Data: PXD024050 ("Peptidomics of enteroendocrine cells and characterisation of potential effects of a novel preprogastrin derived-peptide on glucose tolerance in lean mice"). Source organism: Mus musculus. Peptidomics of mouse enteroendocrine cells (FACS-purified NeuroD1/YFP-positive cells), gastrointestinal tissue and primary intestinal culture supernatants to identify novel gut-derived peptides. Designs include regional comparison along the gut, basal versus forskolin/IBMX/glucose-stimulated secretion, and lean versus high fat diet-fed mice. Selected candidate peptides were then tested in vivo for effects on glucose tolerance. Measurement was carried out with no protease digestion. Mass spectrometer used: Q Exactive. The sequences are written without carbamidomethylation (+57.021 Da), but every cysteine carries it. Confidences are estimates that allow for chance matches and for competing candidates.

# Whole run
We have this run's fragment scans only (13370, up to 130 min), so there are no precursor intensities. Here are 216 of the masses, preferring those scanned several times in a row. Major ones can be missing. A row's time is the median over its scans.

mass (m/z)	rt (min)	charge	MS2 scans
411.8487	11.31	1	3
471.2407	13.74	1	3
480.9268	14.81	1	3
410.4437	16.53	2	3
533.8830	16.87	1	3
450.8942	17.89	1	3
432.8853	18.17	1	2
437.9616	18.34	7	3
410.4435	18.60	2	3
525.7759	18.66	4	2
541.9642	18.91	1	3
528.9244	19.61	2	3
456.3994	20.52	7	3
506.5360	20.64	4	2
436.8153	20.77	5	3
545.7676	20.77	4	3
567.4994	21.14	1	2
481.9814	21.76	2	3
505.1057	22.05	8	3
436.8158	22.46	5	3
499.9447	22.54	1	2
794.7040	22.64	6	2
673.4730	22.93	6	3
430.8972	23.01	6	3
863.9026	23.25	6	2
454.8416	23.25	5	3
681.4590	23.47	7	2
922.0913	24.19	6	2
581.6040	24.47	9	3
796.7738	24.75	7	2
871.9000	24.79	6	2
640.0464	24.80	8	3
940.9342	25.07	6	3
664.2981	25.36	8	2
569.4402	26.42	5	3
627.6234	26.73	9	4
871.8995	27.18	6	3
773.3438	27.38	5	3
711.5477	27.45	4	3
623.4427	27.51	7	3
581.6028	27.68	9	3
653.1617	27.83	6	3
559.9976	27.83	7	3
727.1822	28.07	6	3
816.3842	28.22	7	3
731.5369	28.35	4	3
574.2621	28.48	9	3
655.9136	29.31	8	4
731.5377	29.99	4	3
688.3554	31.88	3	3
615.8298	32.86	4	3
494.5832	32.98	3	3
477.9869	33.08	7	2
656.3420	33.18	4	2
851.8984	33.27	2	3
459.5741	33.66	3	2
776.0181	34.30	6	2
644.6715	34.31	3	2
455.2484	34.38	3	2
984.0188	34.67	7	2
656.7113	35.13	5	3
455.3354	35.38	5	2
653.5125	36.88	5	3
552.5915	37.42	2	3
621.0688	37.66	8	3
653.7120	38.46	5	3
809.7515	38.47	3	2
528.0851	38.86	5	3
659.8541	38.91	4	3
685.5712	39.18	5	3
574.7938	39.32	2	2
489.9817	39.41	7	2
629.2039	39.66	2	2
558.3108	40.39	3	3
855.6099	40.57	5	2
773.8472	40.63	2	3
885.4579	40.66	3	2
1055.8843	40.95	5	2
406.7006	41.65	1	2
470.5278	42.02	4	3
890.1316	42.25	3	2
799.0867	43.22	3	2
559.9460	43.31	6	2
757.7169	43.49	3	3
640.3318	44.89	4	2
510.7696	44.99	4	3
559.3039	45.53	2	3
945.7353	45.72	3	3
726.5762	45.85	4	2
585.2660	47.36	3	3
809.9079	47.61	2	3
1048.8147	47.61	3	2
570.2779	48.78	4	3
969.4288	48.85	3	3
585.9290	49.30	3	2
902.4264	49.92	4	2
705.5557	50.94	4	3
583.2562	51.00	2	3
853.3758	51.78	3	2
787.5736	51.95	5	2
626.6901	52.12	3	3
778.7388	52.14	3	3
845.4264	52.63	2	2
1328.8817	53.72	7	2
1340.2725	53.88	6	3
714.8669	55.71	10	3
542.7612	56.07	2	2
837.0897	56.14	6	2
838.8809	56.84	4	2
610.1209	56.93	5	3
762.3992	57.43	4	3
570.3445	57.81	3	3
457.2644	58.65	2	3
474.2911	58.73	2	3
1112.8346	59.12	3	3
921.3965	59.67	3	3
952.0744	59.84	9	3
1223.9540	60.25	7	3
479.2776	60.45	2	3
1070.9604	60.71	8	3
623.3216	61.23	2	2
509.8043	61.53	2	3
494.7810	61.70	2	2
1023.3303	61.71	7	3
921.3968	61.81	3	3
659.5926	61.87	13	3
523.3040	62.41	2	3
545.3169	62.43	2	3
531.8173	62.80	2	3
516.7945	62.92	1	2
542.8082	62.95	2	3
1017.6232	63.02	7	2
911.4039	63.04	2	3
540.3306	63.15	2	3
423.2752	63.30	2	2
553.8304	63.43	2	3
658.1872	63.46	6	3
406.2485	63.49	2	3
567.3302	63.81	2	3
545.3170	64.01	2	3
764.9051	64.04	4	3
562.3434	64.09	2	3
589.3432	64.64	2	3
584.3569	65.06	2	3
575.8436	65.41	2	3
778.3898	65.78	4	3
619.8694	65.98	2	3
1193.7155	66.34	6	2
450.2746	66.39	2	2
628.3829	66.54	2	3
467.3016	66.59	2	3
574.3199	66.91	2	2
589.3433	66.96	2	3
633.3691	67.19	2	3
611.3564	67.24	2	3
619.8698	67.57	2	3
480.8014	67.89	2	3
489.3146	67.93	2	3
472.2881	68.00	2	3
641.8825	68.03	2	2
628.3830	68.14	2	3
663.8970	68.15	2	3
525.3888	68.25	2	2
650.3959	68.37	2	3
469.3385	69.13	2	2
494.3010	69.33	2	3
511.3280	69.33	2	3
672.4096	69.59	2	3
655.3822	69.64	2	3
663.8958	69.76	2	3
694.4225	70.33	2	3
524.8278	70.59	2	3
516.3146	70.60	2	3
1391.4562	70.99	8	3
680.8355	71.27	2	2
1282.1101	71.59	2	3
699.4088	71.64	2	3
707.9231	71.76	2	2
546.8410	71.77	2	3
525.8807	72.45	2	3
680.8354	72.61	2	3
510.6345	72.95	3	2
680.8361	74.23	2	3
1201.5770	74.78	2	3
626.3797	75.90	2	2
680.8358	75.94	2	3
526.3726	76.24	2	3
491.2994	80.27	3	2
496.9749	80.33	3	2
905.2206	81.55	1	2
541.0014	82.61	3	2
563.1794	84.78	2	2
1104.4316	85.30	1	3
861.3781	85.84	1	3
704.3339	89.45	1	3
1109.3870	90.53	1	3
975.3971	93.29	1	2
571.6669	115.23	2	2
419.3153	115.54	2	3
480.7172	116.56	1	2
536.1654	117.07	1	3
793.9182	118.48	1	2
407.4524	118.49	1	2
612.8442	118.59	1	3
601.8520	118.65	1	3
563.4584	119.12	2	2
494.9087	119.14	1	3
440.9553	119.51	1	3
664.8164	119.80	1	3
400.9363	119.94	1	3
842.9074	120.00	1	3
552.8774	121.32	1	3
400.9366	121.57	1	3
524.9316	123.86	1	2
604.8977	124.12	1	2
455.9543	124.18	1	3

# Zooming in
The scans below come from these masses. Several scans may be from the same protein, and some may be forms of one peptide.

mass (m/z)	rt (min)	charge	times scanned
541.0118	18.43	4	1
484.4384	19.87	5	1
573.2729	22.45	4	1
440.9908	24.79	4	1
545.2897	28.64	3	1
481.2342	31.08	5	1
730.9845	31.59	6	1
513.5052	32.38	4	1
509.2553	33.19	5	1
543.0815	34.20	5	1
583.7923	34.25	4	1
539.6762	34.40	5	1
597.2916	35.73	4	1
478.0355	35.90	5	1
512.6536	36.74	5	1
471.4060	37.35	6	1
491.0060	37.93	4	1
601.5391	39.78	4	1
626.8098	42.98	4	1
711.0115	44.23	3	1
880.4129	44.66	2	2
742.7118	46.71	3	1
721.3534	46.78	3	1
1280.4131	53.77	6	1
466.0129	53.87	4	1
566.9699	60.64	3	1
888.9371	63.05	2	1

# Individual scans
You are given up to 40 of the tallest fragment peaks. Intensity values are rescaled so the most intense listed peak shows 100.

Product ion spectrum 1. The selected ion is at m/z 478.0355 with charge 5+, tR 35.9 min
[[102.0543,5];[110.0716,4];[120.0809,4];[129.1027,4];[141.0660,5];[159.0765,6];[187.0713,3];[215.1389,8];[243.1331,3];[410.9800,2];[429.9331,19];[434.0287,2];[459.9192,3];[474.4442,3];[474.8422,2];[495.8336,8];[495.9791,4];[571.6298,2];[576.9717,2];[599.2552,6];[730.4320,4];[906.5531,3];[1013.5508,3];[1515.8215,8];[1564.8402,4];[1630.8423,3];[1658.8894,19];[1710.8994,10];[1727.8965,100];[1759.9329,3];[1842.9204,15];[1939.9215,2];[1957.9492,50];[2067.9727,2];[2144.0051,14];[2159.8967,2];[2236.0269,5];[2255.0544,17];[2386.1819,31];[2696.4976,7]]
ID: LEGEDDPDRSMKLSFRTRAY [0.90]
From: Chromogranin-A (Chga, P26339)
Peak labels:
102.0543,E immonium
120.0809,F immonium
159.0765,internal EG-CO
187.0713,internal EG
215.1389,a2
243.1331,b2
1013.5508,y8
1515.8215,y12
1630.8423,y13
1727.8965,y14
1842.9204,y15
1939.9215,y16-H2O
1957.9492,y16
2144.0051,y18
2255.0544,y19-H2O

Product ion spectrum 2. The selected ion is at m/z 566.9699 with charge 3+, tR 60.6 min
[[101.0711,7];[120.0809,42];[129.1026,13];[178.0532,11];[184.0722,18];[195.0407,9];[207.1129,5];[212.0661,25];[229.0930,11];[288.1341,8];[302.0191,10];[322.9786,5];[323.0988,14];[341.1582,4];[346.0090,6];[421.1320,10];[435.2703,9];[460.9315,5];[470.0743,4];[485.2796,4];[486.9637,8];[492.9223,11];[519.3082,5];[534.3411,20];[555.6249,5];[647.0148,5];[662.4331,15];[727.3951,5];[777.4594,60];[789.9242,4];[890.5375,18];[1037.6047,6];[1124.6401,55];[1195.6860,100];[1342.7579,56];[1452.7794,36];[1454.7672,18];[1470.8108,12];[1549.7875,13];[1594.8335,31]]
ID: NNQFASFIDKVRFL [0.99]
From: Keratin, type II cytoskeletal 1 (KRT1, P04264, Homo sapiens) (or a close relative), a common contaminant
Peak labels:
101.0711,Q immonium
120.0809,F immonium
212.0661,b2-NH3
229.0930,b2
435.2703,y3
519.3082,y8++
534.3411,y4
662.4331,y5
727.3951,y12-NH3++
777.4594,y6
890.5375,y7
1037.6047,y8
1124.6401,y9
1195.6860,y10
1342.7579,y11
1452.7794,y12-H2O
1470.8108,y12
1549.7875,b13-H2O

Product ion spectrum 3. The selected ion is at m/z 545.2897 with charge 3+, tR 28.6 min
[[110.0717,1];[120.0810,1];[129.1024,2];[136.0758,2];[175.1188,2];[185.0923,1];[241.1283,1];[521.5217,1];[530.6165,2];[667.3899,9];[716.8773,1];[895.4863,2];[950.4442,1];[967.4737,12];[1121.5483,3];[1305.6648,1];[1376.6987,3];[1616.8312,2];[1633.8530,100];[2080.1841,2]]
ID: TRAYGFRDPGPQLR [0.90]
From: Chromogranin-A (Chga, P26339)
Peak labels:
120.0810,F immonium
136.0758,Y immonium
175.1188,y1
241.1283,b2-NH3
667.3899,y6
950.4442,b8-NH3
967.4737,b8
1121.5483,b10
1305.6648,y11
1376.6987,y12
1633.8530,p

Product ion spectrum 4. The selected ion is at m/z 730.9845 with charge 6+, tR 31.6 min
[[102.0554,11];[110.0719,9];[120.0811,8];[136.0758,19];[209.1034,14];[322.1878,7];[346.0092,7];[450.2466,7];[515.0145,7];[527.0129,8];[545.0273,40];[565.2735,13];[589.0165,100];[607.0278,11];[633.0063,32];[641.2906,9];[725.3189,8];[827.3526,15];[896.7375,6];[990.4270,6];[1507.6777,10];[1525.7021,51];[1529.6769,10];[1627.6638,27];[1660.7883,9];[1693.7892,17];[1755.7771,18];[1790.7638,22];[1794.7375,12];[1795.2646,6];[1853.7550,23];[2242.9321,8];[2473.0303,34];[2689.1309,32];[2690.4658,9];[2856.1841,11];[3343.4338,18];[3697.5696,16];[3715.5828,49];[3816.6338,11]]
ID: none found

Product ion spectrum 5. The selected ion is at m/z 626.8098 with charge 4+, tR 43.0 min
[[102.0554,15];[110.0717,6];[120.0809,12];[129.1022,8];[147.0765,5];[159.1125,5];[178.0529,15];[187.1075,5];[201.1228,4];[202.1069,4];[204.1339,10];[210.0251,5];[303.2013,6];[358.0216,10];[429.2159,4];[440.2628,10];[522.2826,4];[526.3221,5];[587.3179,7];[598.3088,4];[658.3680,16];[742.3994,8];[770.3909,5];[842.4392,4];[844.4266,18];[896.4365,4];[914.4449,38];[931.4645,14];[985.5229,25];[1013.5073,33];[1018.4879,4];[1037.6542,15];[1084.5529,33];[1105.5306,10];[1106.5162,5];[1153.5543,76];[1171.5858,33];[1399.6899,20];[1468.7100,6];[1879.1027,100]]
ID: DLRHTFSGVASVESSSGEAFHVGK [0.99]
From: Alpha-2-HS-glycoprotein (AHSG, P12763, Bos taurus), a common contaminant
Peak labels:
102.0554,E immonium
110.0717,H immonium
120.0809,F immonium
129.1022,y1-H2O
187.1075,y2-NH3
201.1228,a2
204.1339,y2
303.2013,y3
429.2159,b7++
440.2628,y4
522.2826,b4
658.3680,y6
742.3994,a6
770.3909,b6
844.4266,y8
896.4365,b8-H2O
914.4449,b8
931.4645,y9
985.5229,a9
1013.5073,b9
1018.4879,y10
1084.5529,b10
1105.5306,y11
1153.5543,b11-H2O
1171.5858,b11
1399.6899,b13
1468.7100,b14-H2O

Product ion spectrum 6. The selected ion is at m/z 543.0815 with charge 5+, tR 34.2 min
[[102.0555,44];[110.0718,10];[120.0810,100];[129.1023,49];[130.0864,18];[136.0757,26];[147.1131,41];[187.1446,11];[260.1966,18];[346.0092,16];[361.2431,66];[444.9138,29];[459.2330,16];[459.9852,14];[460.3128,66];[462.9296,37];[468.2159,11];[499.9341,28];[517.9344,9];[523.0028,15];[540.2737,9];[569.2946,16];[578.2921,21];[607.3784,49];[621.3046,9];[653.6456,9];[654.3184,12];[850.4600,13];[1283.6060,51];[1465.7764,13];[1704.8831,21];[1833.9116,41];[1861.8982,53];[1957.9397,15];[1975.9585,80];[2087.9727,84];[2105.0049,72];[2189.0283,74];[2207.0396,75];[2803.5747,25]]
ID: RNKYEDEINKRTNAENEFVTIK [0.90]
From: Keratin, type II cytoskeletal 1 (KRT1, P04264, Homo sapiens) (or a close relative), a common contaminant
Peak labels:
102.0555,E immonium
120.0810,F immonium
129.1023,y1-H2O
130.0864,y1-NH3
136.0757,Y immonium
147.1131,y1
260.1966,y2
361.2431,y3
460.3128,y4
468.2159,b7++
578.2921,b14+++
607.3784,y5
621.3046,b15+++
850.4600,y7
1833.9116,a15
1861.8982,b15
1957.9397,b16-H2O
1975.9585,b16
2087.9727,b17-NH3
2105.0049,b17

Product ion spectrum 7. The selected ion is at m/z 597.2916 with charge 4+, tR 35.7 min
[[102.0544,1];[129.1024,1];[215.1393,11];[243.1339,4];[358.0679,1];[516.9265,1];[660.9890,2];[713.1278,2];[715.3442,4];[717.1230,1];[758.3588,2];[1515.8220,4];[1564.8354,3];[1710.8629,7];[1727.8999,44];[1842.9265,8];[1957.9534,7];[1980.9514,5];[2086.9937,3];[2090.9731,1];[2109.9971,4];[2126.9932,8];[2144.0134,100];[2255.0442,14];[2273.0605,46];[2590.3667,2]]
Same neutral mass as scan 1, at another charge and at about the same time. Recurring here: that scan's b2, y12, y14, y15, y16 and y18.
ID: LEGEDDPDRSMKLSFRTRAY [0.90]
From: Chromogranin-A (Chga, P26339)
Peak labels:
102.0544,E immonium
215.1393,a2
243.1339,b2
715.3442,y18+++
758.3588,y19+++
1515.8220,y12
1710.8629,y14-NH3
1727.8999,y14
1842.9265,y15
1957.9534,y16
2086.9937,y17
2126.9932,y18-NH3
2144.0134,y18
2255.0442,y19-H2O
2273.0605,y19

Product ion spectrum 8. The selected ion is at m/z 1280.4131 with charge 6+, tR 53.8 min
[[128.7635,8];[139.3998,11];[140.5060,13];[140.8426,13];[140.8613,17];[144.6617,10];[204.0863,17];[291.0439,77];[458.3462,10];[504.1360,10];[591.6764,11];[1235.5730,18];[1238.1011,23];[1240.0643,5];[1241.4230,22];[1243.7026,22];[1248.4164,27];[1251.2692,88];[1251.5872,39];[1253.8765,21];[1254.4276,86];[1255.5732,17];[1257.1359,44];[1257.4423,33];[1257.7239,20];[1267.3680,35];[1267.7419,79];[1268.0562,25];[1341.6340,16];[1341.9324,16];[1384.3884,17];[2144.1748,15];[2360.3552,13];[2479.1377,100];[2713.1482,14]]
ID: unassigned

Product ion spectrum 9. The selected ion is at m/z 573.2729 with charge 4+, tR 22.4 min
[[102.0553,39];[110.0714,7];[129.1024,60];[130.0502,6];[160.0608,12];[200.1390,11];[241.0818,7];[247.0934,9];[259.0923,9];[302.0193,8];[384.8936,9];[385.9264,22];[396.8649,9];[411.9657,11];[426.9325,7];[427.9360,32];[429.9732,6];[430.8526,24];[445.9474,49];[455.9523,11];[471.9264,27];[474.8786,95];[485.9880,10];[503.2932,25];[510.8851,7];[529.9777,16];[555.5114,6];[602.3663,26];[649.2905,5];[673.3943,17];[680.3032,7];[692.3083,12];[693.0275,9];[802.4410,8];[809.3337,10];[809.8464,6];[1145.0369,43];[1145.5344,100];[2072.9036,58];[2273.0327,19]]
ID: AKQEEKEEEEEEEAVAREK [0.90]
From: Chromogranin-A (Chga, P26339)
Peak labels:
102.0553,E immonium
129.1024,y1-H2O
200.1390,b2
503.2932,y4
555.5114,y18++++
602.3663,y5
673.3943,y6
680.3032,b11++
802.4410,y7
809.3337,b13++
1145.5344,p++
2072.9036,y17-H2O

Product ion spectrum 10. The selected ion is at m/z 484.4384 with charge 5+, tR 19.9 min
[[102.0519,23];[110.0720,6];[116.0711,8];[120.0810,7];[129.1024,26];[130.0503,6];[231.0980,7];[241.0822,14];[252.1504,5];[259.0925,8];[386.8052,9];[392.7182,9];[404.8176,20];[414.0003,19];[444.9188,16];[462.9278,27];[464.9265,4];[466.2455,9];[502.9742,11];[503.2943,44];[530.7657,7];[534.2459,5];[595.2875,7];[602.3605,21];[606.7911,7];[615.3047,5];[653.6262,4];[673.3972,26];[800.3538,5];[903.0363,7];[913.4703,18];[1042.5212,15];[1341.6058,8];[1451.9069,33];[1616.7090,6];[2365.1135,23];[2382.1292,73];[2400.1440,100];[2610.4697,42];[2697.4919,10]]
Against scan 9, this peptide measures about 128.09 Da heavier. Recurring here: scan 9's y4, y5 and y6.
ID: KAKQEEKEEEEEEEAVAREK [0.90]
From: Chromogranin-A (Chga, P26339)
Peak labels:
129.1024,y1-H2O
252.1504,y4++
392.7182,y7-H2O++
466.2455,y8++
503.2943,y4
530.7657,y9++
595.2875,y10++
602.3605,y5
606.7911,b10-NH3++
615.3047,b10++
673.3972,y6
800.3538,b13-NH3++
913.4703,y8-H2O
1042.5212,y9-H2O
1341.6058,b11-NH3

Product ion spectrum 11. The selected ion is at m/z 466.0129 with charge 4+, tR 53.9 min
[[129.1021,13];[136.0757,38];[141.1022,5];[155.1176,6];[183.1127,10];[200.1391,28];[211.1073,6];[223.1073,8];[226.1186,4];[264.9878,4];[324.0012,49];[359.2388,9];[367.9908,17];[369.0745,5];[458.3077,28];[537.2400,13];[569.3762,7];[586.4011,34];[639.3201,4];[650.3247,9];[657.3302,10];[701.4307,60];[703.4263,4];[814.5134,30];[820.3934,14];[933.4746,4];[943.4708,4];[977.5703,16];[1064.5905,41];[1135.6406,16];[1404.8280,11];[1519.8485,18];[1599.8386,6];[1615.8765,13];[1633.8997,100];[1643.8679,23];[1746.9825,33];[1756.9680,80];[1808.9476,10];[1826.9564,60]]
ID: NLNDRLASYLDKVRAL [0.99]
From: Keratin, type I cytoskeletal 19 (Krt19, P19001) (or a close relative)
Peak labels:
136.0757,Y immonium
200.1391,a2
211.1073,b2-NH3
359.2388,y3
458.3077,y4
569.3762,y5-NH3
586.4011,y5
701.4307,y6
814.5134,y7
977.5703,y8
1135.6406,y10
1404.8280,y12
1519.8485,y13
1615.8765,y14-H2O
1633.8997,y14
1746.9825,y15

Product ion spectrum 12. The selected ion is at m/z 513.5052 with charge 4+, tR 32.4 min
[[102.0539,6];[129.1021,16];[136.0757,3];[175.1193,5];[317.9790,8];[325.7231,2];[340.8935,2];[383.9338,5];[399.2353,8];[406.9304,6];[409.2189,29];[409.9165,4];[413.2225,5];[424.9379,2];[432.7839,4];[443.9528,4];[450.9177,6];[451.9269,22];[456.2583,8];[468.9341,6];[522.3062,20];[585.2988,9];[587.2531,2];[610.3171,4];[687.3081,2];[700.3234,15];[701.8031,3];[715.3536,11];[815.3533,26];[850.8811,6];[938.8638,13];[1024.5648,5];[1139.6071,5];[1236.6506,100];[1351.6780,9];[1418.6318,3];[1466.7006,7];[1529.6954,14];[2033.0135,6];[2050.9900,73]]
ID: RLEGEDDPDRSMKLSFR [0.99]
From: Chromogranin-A (Chga, P26339)
Peak labels:
102.0539,E immonium
175.1193,y1
399.2353,b3
409.2189,y3
456.2583,b4
522.3062,y4
585.2988,b5
610.3171,y10-NH3++
700.3234,b6
715.3536,internal PDRSMK
815.3533,b7
1024.5648,y8
1139.6071,y9
1236.6506,y10
1351.6780,y11
1466.7006,y12
1529.6954,b13
2050.9900,p

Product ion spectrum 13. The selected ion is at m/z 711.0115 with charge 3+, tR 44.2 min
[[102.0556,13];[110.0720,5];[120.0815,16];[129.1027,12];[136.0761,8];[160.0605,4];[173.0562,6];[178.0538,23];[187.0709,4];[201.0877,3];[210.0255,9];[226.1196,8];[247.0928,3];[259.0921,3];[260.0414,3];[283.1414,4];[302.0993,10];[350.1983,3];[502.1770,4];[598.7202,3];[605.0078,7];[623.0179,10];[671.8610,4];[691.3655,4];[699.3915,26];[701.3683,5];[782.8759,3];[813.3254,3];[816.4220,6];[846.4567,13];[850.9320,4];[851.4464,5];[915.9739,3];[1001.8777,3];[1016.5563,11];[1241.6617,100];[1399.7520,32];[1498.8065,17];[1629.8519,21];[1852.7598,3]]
ID: DGEEAMVGTPQGLFPQGGKGR [0.99]
From: Chromogranin-A (Chga, P26339)
Peak labels:
102.0556,E immonium
120.0815,F immonium
173.0562,b2
187.0709,internal GE
201.0877,internal EA
226.1196,internal PQ
259.0921,internal EE
283.1414,internal PQG
302.0993,b3
350.1983,y7++
502.1770,b5
671.8610,y13++
691.3655,y14-H2O++
699.3915,y7
846.4567,y8
850.9320,y17++
1016.5563,y10
1241.6617,y12
1399.7520,y14
1498.8065,y15
1629.8519,y16

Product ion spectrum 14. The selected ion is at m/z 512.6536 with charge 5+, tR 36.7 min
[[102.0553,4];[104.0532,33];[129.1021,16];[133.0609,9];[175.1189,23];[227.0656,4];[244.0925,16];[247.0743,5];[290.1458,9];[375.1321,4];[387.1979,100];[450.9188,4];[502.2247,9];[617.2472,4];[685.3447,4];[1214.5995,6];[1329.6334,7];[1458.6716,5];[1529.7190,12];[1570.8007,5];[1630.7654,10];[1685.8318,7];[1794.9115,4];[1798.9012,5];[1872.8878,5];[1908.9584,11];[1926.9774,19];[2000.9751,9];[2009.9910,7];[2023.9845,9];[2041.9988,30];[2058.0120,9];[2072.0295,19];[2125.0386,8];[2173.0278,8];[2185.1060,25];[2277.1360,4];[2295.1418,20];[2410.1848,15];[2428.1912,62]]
ID: MDQLAKELTAEKRLEGEDDPDR [0.99]
From: Chromogranin-A (Chga, P26339)
Peak labels:
102.0553,E immonium
104.0532,M immonium
175.1189,y1
244.0925,internal DQ
247.0743,b2
290.1458,y2
375.1321,b3
387.1979,y3
502.2247,y4
617.2472,y5
1214.5995,y21++
1329.6334,y11
1458.6716,y12
1529.7190,y13
1630.7654,y14
1872.8878,y16
2000.9751,y17
2058.0120,b18
2072.0295,y18
2173.0278,b19
2185.1060,y19
2295.1418,y20-H2O
2410.1848,y21-H2O
2428.1912,y21

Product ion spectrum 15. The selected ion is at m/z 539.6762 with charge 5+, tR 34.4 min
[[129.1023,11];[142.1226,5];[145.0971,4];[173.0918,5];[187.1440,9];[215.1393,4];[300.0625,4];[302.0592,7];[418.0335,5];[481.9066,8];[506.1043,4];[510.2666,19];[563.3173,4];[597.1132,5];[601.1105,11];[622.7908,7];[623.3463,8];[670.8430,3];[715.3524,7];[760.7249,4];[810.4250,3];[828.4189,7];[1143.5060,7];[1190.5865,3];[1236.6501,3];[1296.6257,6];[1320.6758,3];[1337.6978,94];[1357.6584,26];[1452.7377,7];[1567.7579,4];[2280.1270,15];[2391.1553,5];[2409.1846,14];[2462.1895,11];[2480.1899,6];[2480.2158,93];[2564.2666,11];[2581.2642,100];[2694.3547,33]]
ID: LTAEKRLEGEDDPDRSMKLSFRT [0.90]
From: Chromogranin-A (Chga, P26339)
Peak labels:
145.0971,internal TA-CO
173.0918,internal TA
187.1440,a2
215.1393,b2
510.2666,y4
563.3173,y9++
623.3463,y5
715.3524,internal PDRSMK
760.7249,y19+++
1320.6758,y11-NH3
1337.6978,y11
1357.6584,b12
1452.7377,y12
1567.7579,y13
2280.1270,y19
2391.1553,y20-H2O
2409.1846,y20
2462.1895,y21-H2O
2480.2158,y21
2564.2666,y22-NH3
2581.2642,y22
2694.3547,p

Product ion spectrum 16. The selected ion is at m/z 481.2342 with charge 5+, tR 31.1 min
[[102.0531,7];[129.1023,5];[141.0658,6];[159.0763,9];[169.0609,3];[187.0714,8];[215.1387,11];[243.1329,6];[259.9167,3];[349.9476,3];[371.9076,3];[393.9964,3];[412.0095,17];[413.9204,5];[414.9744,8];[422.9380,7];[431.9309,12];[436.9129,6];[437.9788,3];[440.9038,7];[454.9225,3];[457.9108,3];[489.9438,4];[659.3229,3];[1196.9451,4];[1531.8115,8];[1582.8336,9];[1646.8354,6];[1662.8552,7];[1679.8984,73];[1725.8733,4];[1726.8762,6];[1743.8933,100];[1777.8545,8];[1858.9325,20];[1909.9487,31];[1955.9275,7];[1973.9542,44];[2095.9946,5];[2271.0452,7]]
Against scan 1, this peptide measures about 15.99 Da heavier. Recurring here: scan 1's b2. Shifted by that mass: that scan's y12 to 1531.8115, y13 to 1646.8354, y14 to 1743.8933, y15 to 1858.9325, y16 to 1973.9542.
ID: LEGEDDPDRSM(ox)KLSFRTRAY [0.90]
From: Chromogranin-A (Chga, P26339)
Peak labels:
159.0763,internal EG-CO
169.0609,internal EG-H2O
187.0714,internal EG
215.1387,a2
243.1329,b2
1531.8115,y12
1582.8336,y13-CH4SO
1646.8354,y13
1679.8984,y14-CH4SO
1725.8733,y14-H2O
1726.8762,y14-NH3
1743.8933,y14
1858.9325,y15
1909.9487,y16-CH4SO
1955.9275,y16-H2O
1973.9542,y16
2271.0452,y19-H2O

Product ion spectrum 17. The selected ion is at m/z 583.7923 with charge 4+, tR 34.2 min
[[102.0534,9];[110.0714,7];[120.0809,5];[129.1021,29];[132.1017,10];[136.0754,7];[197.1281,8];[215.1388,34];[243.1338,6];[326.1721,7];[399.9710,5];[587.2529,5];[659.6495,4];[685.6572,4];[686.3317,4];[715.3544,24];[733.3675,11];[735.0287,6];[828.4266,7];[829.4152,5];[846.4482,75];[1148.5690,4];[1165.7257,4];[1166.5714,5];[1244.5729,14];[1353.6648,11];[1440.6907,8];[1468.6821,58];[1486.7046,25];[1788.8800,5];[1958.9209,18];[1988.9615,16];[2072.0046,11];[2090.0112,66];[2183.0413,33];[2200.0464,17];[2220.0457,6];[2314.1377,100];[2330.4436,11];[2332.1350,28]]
ID: ELTAEKRLEGEDDPDRSMKL [0.90]
From: Chromogranin-A (Chga, P26339)
Peak labels:
102.0534,a1
132.1017,y1
215.1388,a2
243.1338,b2
326.1721,b3-H2O
686.3317,b12++
715.3544,internal PDRSMK
735.0287,y19+++
828.4266,y7-H2O
829.4152,y7-NH3
846.4482,y7
1166.5714,p++
1244.5729,y11-H2O
1353.6648,b12-H2O
1468.6821,b13-H2O
1486.7046,b13
1788.8800,y15
1988.9615,y17
2072.0046,y18-H2O
2090.0112,y18
2183.0413,b19-H2O
2332.1350,p

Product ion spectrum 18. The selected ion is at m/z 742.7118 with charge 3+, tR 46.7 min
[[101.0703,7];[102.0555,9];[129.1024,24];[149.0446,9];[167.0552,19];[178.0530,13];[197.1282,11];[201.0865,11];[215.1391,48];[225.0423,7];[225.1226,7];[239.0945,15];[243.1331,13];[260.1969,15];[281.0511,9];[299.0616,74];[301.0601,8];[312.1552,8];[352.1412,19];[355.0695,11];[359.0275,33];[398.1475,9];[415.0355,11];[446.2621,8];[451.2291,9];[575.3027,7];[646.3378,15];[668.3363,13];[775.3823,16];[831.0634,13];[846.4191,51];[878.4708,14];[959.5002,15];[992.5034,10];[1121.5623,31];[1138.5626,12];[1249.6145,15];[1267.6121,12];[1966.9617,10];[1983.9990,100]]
ID: ELSAERPLNEQIAEAEADKI [0.90]
From: Secretogranin-3 (Scg3, P47867)
Peak labels:
101.0703,Q immonium
102.0555,a1
201.0865,internal AE
215.1391,a2
225.1226,b2-H2O
243.1331,b2
260.1969,y2
312.1552,b3-H2O
446.2621,y4
575.3027,y5
646.3378,y6
668.3363,b6-H2O
775.3823,y7
846.4191,y8
878.4708,b8-H2O
959.5002,y9
992.5034,y18++
1121.5623,b10-H2O
1249.6145,b11-H2O
1267.6121,b11
1983.9990,y18

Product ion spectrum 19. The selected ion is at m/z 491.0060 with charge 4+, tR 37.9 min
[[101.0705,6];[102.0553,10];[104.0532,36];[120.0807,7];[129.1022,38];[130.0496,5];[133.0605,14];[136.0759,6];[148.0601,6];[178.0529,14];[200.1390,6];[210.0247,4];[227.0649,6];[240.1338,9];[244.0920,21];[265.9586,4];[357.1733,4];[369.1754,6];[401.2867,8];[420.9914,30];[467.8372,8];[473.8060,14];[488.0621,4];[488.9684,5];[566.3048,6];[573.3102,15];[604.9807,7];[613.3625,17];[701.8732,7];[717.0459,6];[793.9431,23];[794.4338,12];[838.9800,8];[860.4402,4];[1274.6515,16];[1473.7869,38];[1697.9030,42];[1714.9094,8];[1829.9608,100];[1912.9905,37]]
Compared with scan 14, this peptide measures about 598.24 Da lighter. Shifted by that mass: that scan's y12 to 860.4402 (y7 here), y16 to 1274.6515 (y11 here), y18 to 1473.7869 (y13 here), y21 to 1829.9608 (y16 here).
ID: MDQLAKELTAEKRLEGE [0.99]
From: Chromogranin-A (Chga, P26339)
Peak labels:
101.0705,Q immonium
102.0553,E immonium
104.0532,M immonium
130.0496,y1-H2O
148.0601,y1
200.1390,internal AK
244.0920,internal DQ
357.1733,internal DQL
573.3102,y10++
701.8732,y12++
793.9431,y14++
860.4402,y7
1274.6515,y11
1473.7869,y13
1697.9030,y15-NH3
1714.9094,y15
1829.9608,y16

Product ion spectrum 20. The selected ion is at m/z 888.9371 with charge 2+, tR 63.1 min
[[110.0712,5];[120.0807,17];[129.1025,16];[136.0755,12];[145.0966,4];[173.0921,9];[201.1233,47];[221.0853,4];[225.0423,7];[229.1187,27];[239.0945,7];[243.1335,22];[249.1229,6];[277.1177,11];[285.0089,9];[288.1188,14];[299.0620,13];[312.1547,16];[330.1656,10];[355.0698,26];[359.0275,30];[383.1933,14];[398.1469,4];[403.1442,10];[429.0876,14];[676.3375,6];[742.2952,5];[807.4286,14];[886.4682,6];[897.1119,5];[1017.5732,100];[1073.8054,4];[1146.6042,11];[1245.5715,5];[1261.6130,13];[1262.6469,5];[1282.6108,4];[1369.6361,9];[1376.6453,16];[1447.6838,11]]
ID: DITADDEPLGRVSFEL [0.99]
From: Peptidyl-prolyl cis-trans isomerase A (Ppia, P17742)
Peak labels:
120.0807,F immonium
145.0966,internal TA-CO
173.0921,internal TA
201.1233,a2
229.1187,b2
243.1335,y2-H2O
249.1229,internal FE-CO
277.1177,internal FE
288.1188,internal TAD
312.1547,b3-H2O
330.1656,b3
383.1933,b4-H2O
403.1442,internal TADD
676.3375,b13-H2O++
742.2952,b7-H2O
807.4286,y7
1017.5732,y9
1146.6042,y10
1261.6130,y11
1282.6108,b12
1369.6361,b13
1376.6453,y12
1447.6838,y13

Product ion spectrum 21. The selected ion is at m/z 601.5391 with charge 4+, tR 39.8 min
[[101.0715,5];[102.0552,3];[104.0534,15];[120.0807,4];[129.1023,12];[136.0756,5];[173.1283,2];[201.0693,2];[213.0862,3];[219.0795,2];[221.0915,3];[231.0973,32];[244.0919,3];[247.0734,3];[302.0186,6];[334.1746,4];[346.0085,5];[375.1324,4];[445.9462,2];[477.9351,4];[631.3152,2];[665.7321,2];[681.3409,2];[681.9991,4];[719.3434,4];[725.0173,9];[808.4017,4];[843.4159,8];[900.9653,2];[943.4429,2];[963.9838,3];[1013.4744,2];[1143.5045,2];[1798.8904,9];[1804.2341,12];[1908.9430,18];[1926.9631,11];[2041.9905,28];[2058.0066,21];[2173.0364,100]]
Compared with scan 14, the neutral mass is about 156.10 Da lighter. Shared peaks include scan 14's b2, b3, b18 and b19. Shifted by that mass: scan 14's y3 to 231.0973 (y2 here).
ID: MDQLAKELTAEKRLEGEDDPD [0.60] or anything else [0.40]
From: Chromogranin-A (Chga, P26339), if the peptide is right
Peak labels:
101.0715,Q immonium
102.0552,E immonium
104.0534,M immonium
213.0862,y2-H2O
219.0795,a2
231.0973,y2
244.0919,internal DQ
247.0734,b2
375.1324,b3
725.0173,b19+++
2058.0066,b18
2173.0364,b19

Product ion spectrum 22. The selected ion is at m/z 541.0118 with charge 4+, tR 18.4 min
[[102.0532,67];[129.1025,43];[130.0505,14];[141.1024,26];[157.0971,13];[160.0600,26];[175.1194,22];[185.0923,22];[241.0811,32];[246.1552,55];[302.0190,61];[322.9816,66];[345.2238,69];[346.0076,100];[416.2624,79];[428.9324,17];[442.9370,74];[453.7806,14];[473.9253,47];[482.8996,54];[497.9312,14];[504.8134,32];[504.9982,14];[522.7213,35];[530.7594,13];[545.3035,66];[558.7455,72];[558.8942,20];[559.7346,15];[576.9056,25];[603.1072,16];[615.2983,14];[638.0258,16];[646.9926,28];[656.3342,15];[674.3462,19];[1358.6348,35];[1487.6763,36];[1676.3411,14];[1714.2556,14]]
Relative to scan 10, this peptide measures about 257.14 Da lighter. The peaks in common include that scan's b10++. Shifted by that mass: scan 10's y4 to 246.1552 (y2 here), y5 to 345.2238 (y3 here), y6 to 416.2624 (y4 here).
ID: KAKQEEKEEEEEEEAVAR [0.90]
From: Chromogranin-A (Chga, P26339)
Peak labels:
102.0532,E immonium
175.1194,y1
246.1552,y2
345.2238,y3
416.2624,y4
522.7213,y9-NH3++
545.3035,y5
615.2983,b10++
656.3342,y6-H2O
674.3462,y6
1358.6348,b11
1487.6763,b12

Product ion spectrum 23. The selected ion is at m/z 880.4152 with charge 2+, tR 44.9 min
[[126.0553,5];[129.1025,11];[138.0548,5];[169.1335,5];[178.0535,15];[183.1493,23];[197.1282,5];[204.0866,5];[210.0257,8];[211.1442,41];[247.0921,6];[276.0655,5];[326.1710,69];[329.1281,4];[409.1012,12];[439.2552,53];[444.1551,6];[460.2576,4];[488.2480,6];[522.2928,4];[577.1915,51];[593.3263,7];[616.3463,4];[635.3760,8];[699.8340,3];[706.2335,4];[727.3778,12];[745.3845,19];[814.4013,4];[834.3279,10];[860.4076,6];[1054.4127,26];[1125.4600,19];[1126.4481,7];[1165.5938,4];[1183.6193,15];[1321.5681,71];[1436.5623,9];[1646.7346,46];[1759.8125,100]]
ID: IPLDPVAGYKEPACDD [0.95]
From: Alpha-2-HS-glycoprotein (AHSG, P12763, Bos taurus), a common contaminant
Peak labels:
169.1335,internal PV-CO
183.1493,a2
197.1282,internal PV
211.1442,b2
276.0655,internal CD
326.1710,internal PLD
329.1281,internal PAC
409.1012,y3
439.2552,b4
444.1551,internal PACD
488.2480,internal PVAGY
522.2928,internal PLDPV
577.1915,y5
593.3263,internal PLDPVA
616.3463,internal PVAGYK
635.3760,b6
706.2335,y6
834.3279,y7
1054.4127,y9
1125.4600,y10
1321.5681,y12
1646.7346,y15
1759.8125,p

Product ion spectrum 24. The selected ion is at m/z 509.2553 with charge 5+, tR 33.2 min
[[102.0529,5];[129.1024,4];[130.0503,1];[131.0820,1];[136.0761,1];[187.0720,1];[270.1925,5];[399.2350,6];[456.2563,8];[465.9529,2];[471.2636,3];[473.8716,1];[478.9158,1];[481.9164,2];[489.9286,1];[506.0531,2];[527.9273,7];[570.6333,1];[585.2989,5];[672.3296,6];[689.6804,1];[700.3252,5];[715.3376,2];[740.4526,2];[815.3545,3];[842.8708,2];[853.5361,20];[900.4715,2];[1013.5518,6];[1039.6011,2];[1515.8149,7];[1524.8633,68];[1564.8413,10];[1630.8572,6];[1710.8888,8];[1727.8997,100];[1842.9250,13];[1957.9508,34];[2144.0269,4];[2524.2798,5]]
Against scan 1, the neutral mass is about 156.10 Da heavier. Recurring here: that scan's y8, y12, y13, y14, y15, y16 and y18. Moved by the same mass: scan 1's b2 to 399.2350 (b3 here).
ID: RLEGEDDPDRSMKLSFRTRAY [0.99]
From: Chromogranin-A (Chga, P26339)
Peak labels:
136.0761,Y immonium
187.0720,internal EG
270.1925,b2
399.2350,b3
456.2563,b4
585.2989,b5
672.3296,a6
700.3252,b6
715.3376,y18+++
815.3545,b7
900.4715,y7
1013.5518,y8
1515.8149,y12
1630.8572,y13
1727.8997,y14
1842.9250,y15
1957.9508,y16
2144.0269,y18

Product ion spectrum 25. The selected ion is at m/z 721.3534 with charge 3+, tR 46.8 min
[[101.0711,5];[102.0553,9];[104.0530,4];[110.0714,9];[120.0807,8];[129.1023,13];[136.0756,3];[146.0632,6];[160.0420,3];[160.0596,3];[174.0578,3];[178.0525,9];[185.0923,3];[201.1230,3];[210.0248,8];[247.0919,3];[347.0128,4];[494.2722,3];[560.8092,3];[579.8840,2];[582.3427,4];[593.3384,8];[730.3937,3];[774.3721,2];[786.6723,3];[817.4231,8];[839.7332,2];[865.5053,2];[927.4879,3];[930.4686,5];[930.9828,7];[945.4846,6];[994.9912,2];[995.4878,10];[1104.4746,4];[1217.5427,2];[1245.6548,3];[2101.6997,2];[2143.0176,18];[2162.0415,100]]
ID: (ac)-MEGECRVLSIQSHVVRGY [0.90]
From: Pyridoxal kinase (Pdxk, Q8K183)
Peak labels:
101.0711,Q immonium
102.0553,E immonium
104.0530,M immonium
110.0714,H immonium
136.0756,Y immonium
146.0632,a1
174.0578,b1
494.2722,y4
593.3384,y5
730.3937,y6
817.4231,y7
927.4879,y8-H2O
930.4686,y16++
945.4846,y8
994.9912,y17++
1104.4746,b9
1217.5427,b10
2162.0415,p

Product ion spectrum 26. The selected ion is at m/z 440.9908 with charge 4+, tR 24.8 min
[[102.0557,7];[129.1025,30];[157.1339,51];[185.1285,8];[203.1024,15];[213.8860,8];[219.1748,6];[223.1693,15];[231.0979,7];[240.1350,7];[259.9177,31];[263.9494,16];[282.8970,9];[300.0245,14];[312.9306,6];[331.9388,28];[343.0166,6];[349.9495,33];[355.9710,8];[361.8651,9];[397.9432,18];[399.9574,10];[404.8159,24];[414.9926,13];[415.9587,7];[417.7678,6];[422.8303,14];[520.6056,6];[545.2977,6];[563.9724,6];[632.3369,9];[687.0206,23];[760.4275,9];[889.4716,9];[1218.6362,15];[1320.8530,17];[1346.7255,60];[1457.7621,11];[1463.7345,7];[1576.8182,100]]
ID: AITEKETVEKERQSI [0.99]
From: Secretogranin-3 (Scg3, P47867)
Peak labels:
102.0557,E immonium
157.1339,a2
185.1285,b2
203.1024,internal TE-CO
231.0979,internal TE
545.2977,y9++
563.9724,y14+++
632.3369,y5
760.4275,y6
889.4716,y7
1218.6362,y10
1346.7255,y11
1457.7621,y12-H2O
1576.8182,y13

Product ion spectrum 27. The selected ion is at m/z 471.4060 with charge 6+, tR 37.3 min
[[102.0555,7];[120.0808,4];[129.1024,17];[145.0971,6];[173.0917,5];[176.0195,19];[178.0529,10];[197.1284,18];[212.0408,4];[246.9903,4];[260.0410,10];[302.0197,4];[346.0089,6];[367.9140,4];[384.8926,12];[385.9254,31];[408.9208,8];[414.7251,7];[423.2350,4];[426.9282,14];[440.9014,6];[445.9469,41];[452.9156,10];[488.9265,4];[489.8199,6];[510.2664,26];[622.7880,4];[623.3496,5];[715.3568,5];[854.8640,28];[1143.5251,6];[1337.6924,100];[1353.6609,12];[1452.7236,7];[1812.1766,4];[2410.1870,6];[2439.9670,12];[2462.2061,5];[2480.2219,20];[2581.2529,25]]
Relative to scan 15, this peptide measures about 129.05 Da heavier. Shared peaks include that scan's y4, y5, y11, y12, y21 and y22.
ID: ELTAEKRLEGEDDPDRSMKLSFRT [0.90]
From: Chromogranin-A (Chga, P26339)
Peak labels:
102.0555,a1
120.0808,F immonium
145.0971,internal TA-CO
173.0917,internal TA
414.7251,b7++
423.2350,y3
510.2664,y4
623.3496,y5
715.3568,internal PDRSMK
1337.6924,y11
1353.6609,b12-H2O
1452.7236,y12
2462.2061,y21-H2O
2480.2219,y21
2581.2529,y22

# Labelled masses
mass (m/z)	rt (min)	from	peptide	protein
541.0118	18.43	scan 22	KAKQEEKEEEEEEEAVAR	Chga
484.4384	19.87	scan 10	KAKQEEKEEEEEEEAVAREK	Chga
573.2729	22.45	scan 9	AKQEEKEEEEEEEAVAREK	Chga
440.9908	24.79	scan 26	AITEKETVEKERQSI	Scg3
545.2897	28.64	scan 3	TRAYGFRDPGPQLR	Chga
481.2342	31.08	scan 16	LEGEDDPDRSM(ox)KLSFRTRAY	Chga
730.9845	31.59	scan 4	not assigned	-
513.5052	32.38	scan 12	RLEGEDDPDRSMKLSFR	Chga
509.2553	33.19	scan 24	RLEGEDDPDRSMKLSFRTRAY	Chga
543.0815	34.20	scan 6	RNKYEDEINKRTNAENEFVTIK	KRT1 of Homo sapiens (or a close relative), a contaminant
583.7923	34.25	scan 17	ELTAEKRLEGEDDPDRSMKL	Chga
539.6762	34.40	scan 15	LTAEKRLEGEDDPDRSMKLSFRT	Chga
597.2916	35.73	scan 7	LEGEDDPDRSMKLSFRTRAY	Chga
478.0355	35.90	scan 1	LEGEDDPDRSMKLSFRTRAY	Chga
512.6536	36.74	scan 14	MDQLAKELTAEKRLEGEDDPDR	Chga
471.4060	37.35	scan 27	ELTAEKRLEGEDDPDRSMKLSFRT	Chga
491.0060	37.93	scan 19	MDQLAKELTAEKRLEGE	Chga
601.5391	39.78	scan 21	MDQLAKELTAEKRLEGEDDPD (uncertain)	Chga, if the peptide is right
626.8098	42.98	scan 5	DLRHTFSGVASVESSSGEAFHVGK	AHSG of Bos taurus, a contaminant
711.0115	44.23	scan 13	DGEEAMVGTPQGLFPQGGKGR	Chga
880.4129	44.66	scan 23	IPLDPVAGYKEPACDD	AHSG of Bos taurus, a contaminant
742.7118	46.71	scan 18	ELSAERPLNEQIAEAEADKI	Scg3
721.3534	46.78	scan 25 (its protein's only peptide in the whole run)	(ac)-MEGECRVLSIQSHVVRGY	Pdxk (rests on one peptide)
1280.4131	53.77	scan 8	not assigned	-
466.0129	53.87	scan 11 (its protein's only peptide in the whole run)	NLNDRLASYLDKVRAL	Krt19 (or a close relative) (rests on one peptide)
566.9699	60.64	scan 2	NNQFASFIDKVRFL	KRT1 of Homo sapiens (or a close relative), a contaminant
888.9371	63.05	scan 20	DITADDEPLGRVSFEL	Ppia

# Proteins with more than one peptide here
- Scans 1, 3, 7, 9, 10, 12, 13, 14, 15, 16, 17, 19, 22, 24 and 27: 13 peptides of Chromogranin-A (Chga, P26339). These scans cover residues 232-251, 313-333 and 361-403 of its 463 residues. Scan 21 may belong here too.
- Scans 2 and 6: 2 peptides of Keratin, type II cytoskeletal 1 (KRT1, P04264, Homo sapiens), a common contaminant. These scans cover residues 188-201 and 267-288 of its 644 residues.
- Scans 5 and 23: 2 peptides of Alpha-2-HS-glycoprotein (AHSG, P12763, Bos taurus), a common contaminant. These scans cover residues 19-34 and 310-333 of its 359 residues.
- Scans 18 and 26: 2 peptides of Secretogranin-3 (Scg3, P47867). These scans cover residues 38-57 and 83-97 of its 471 residues.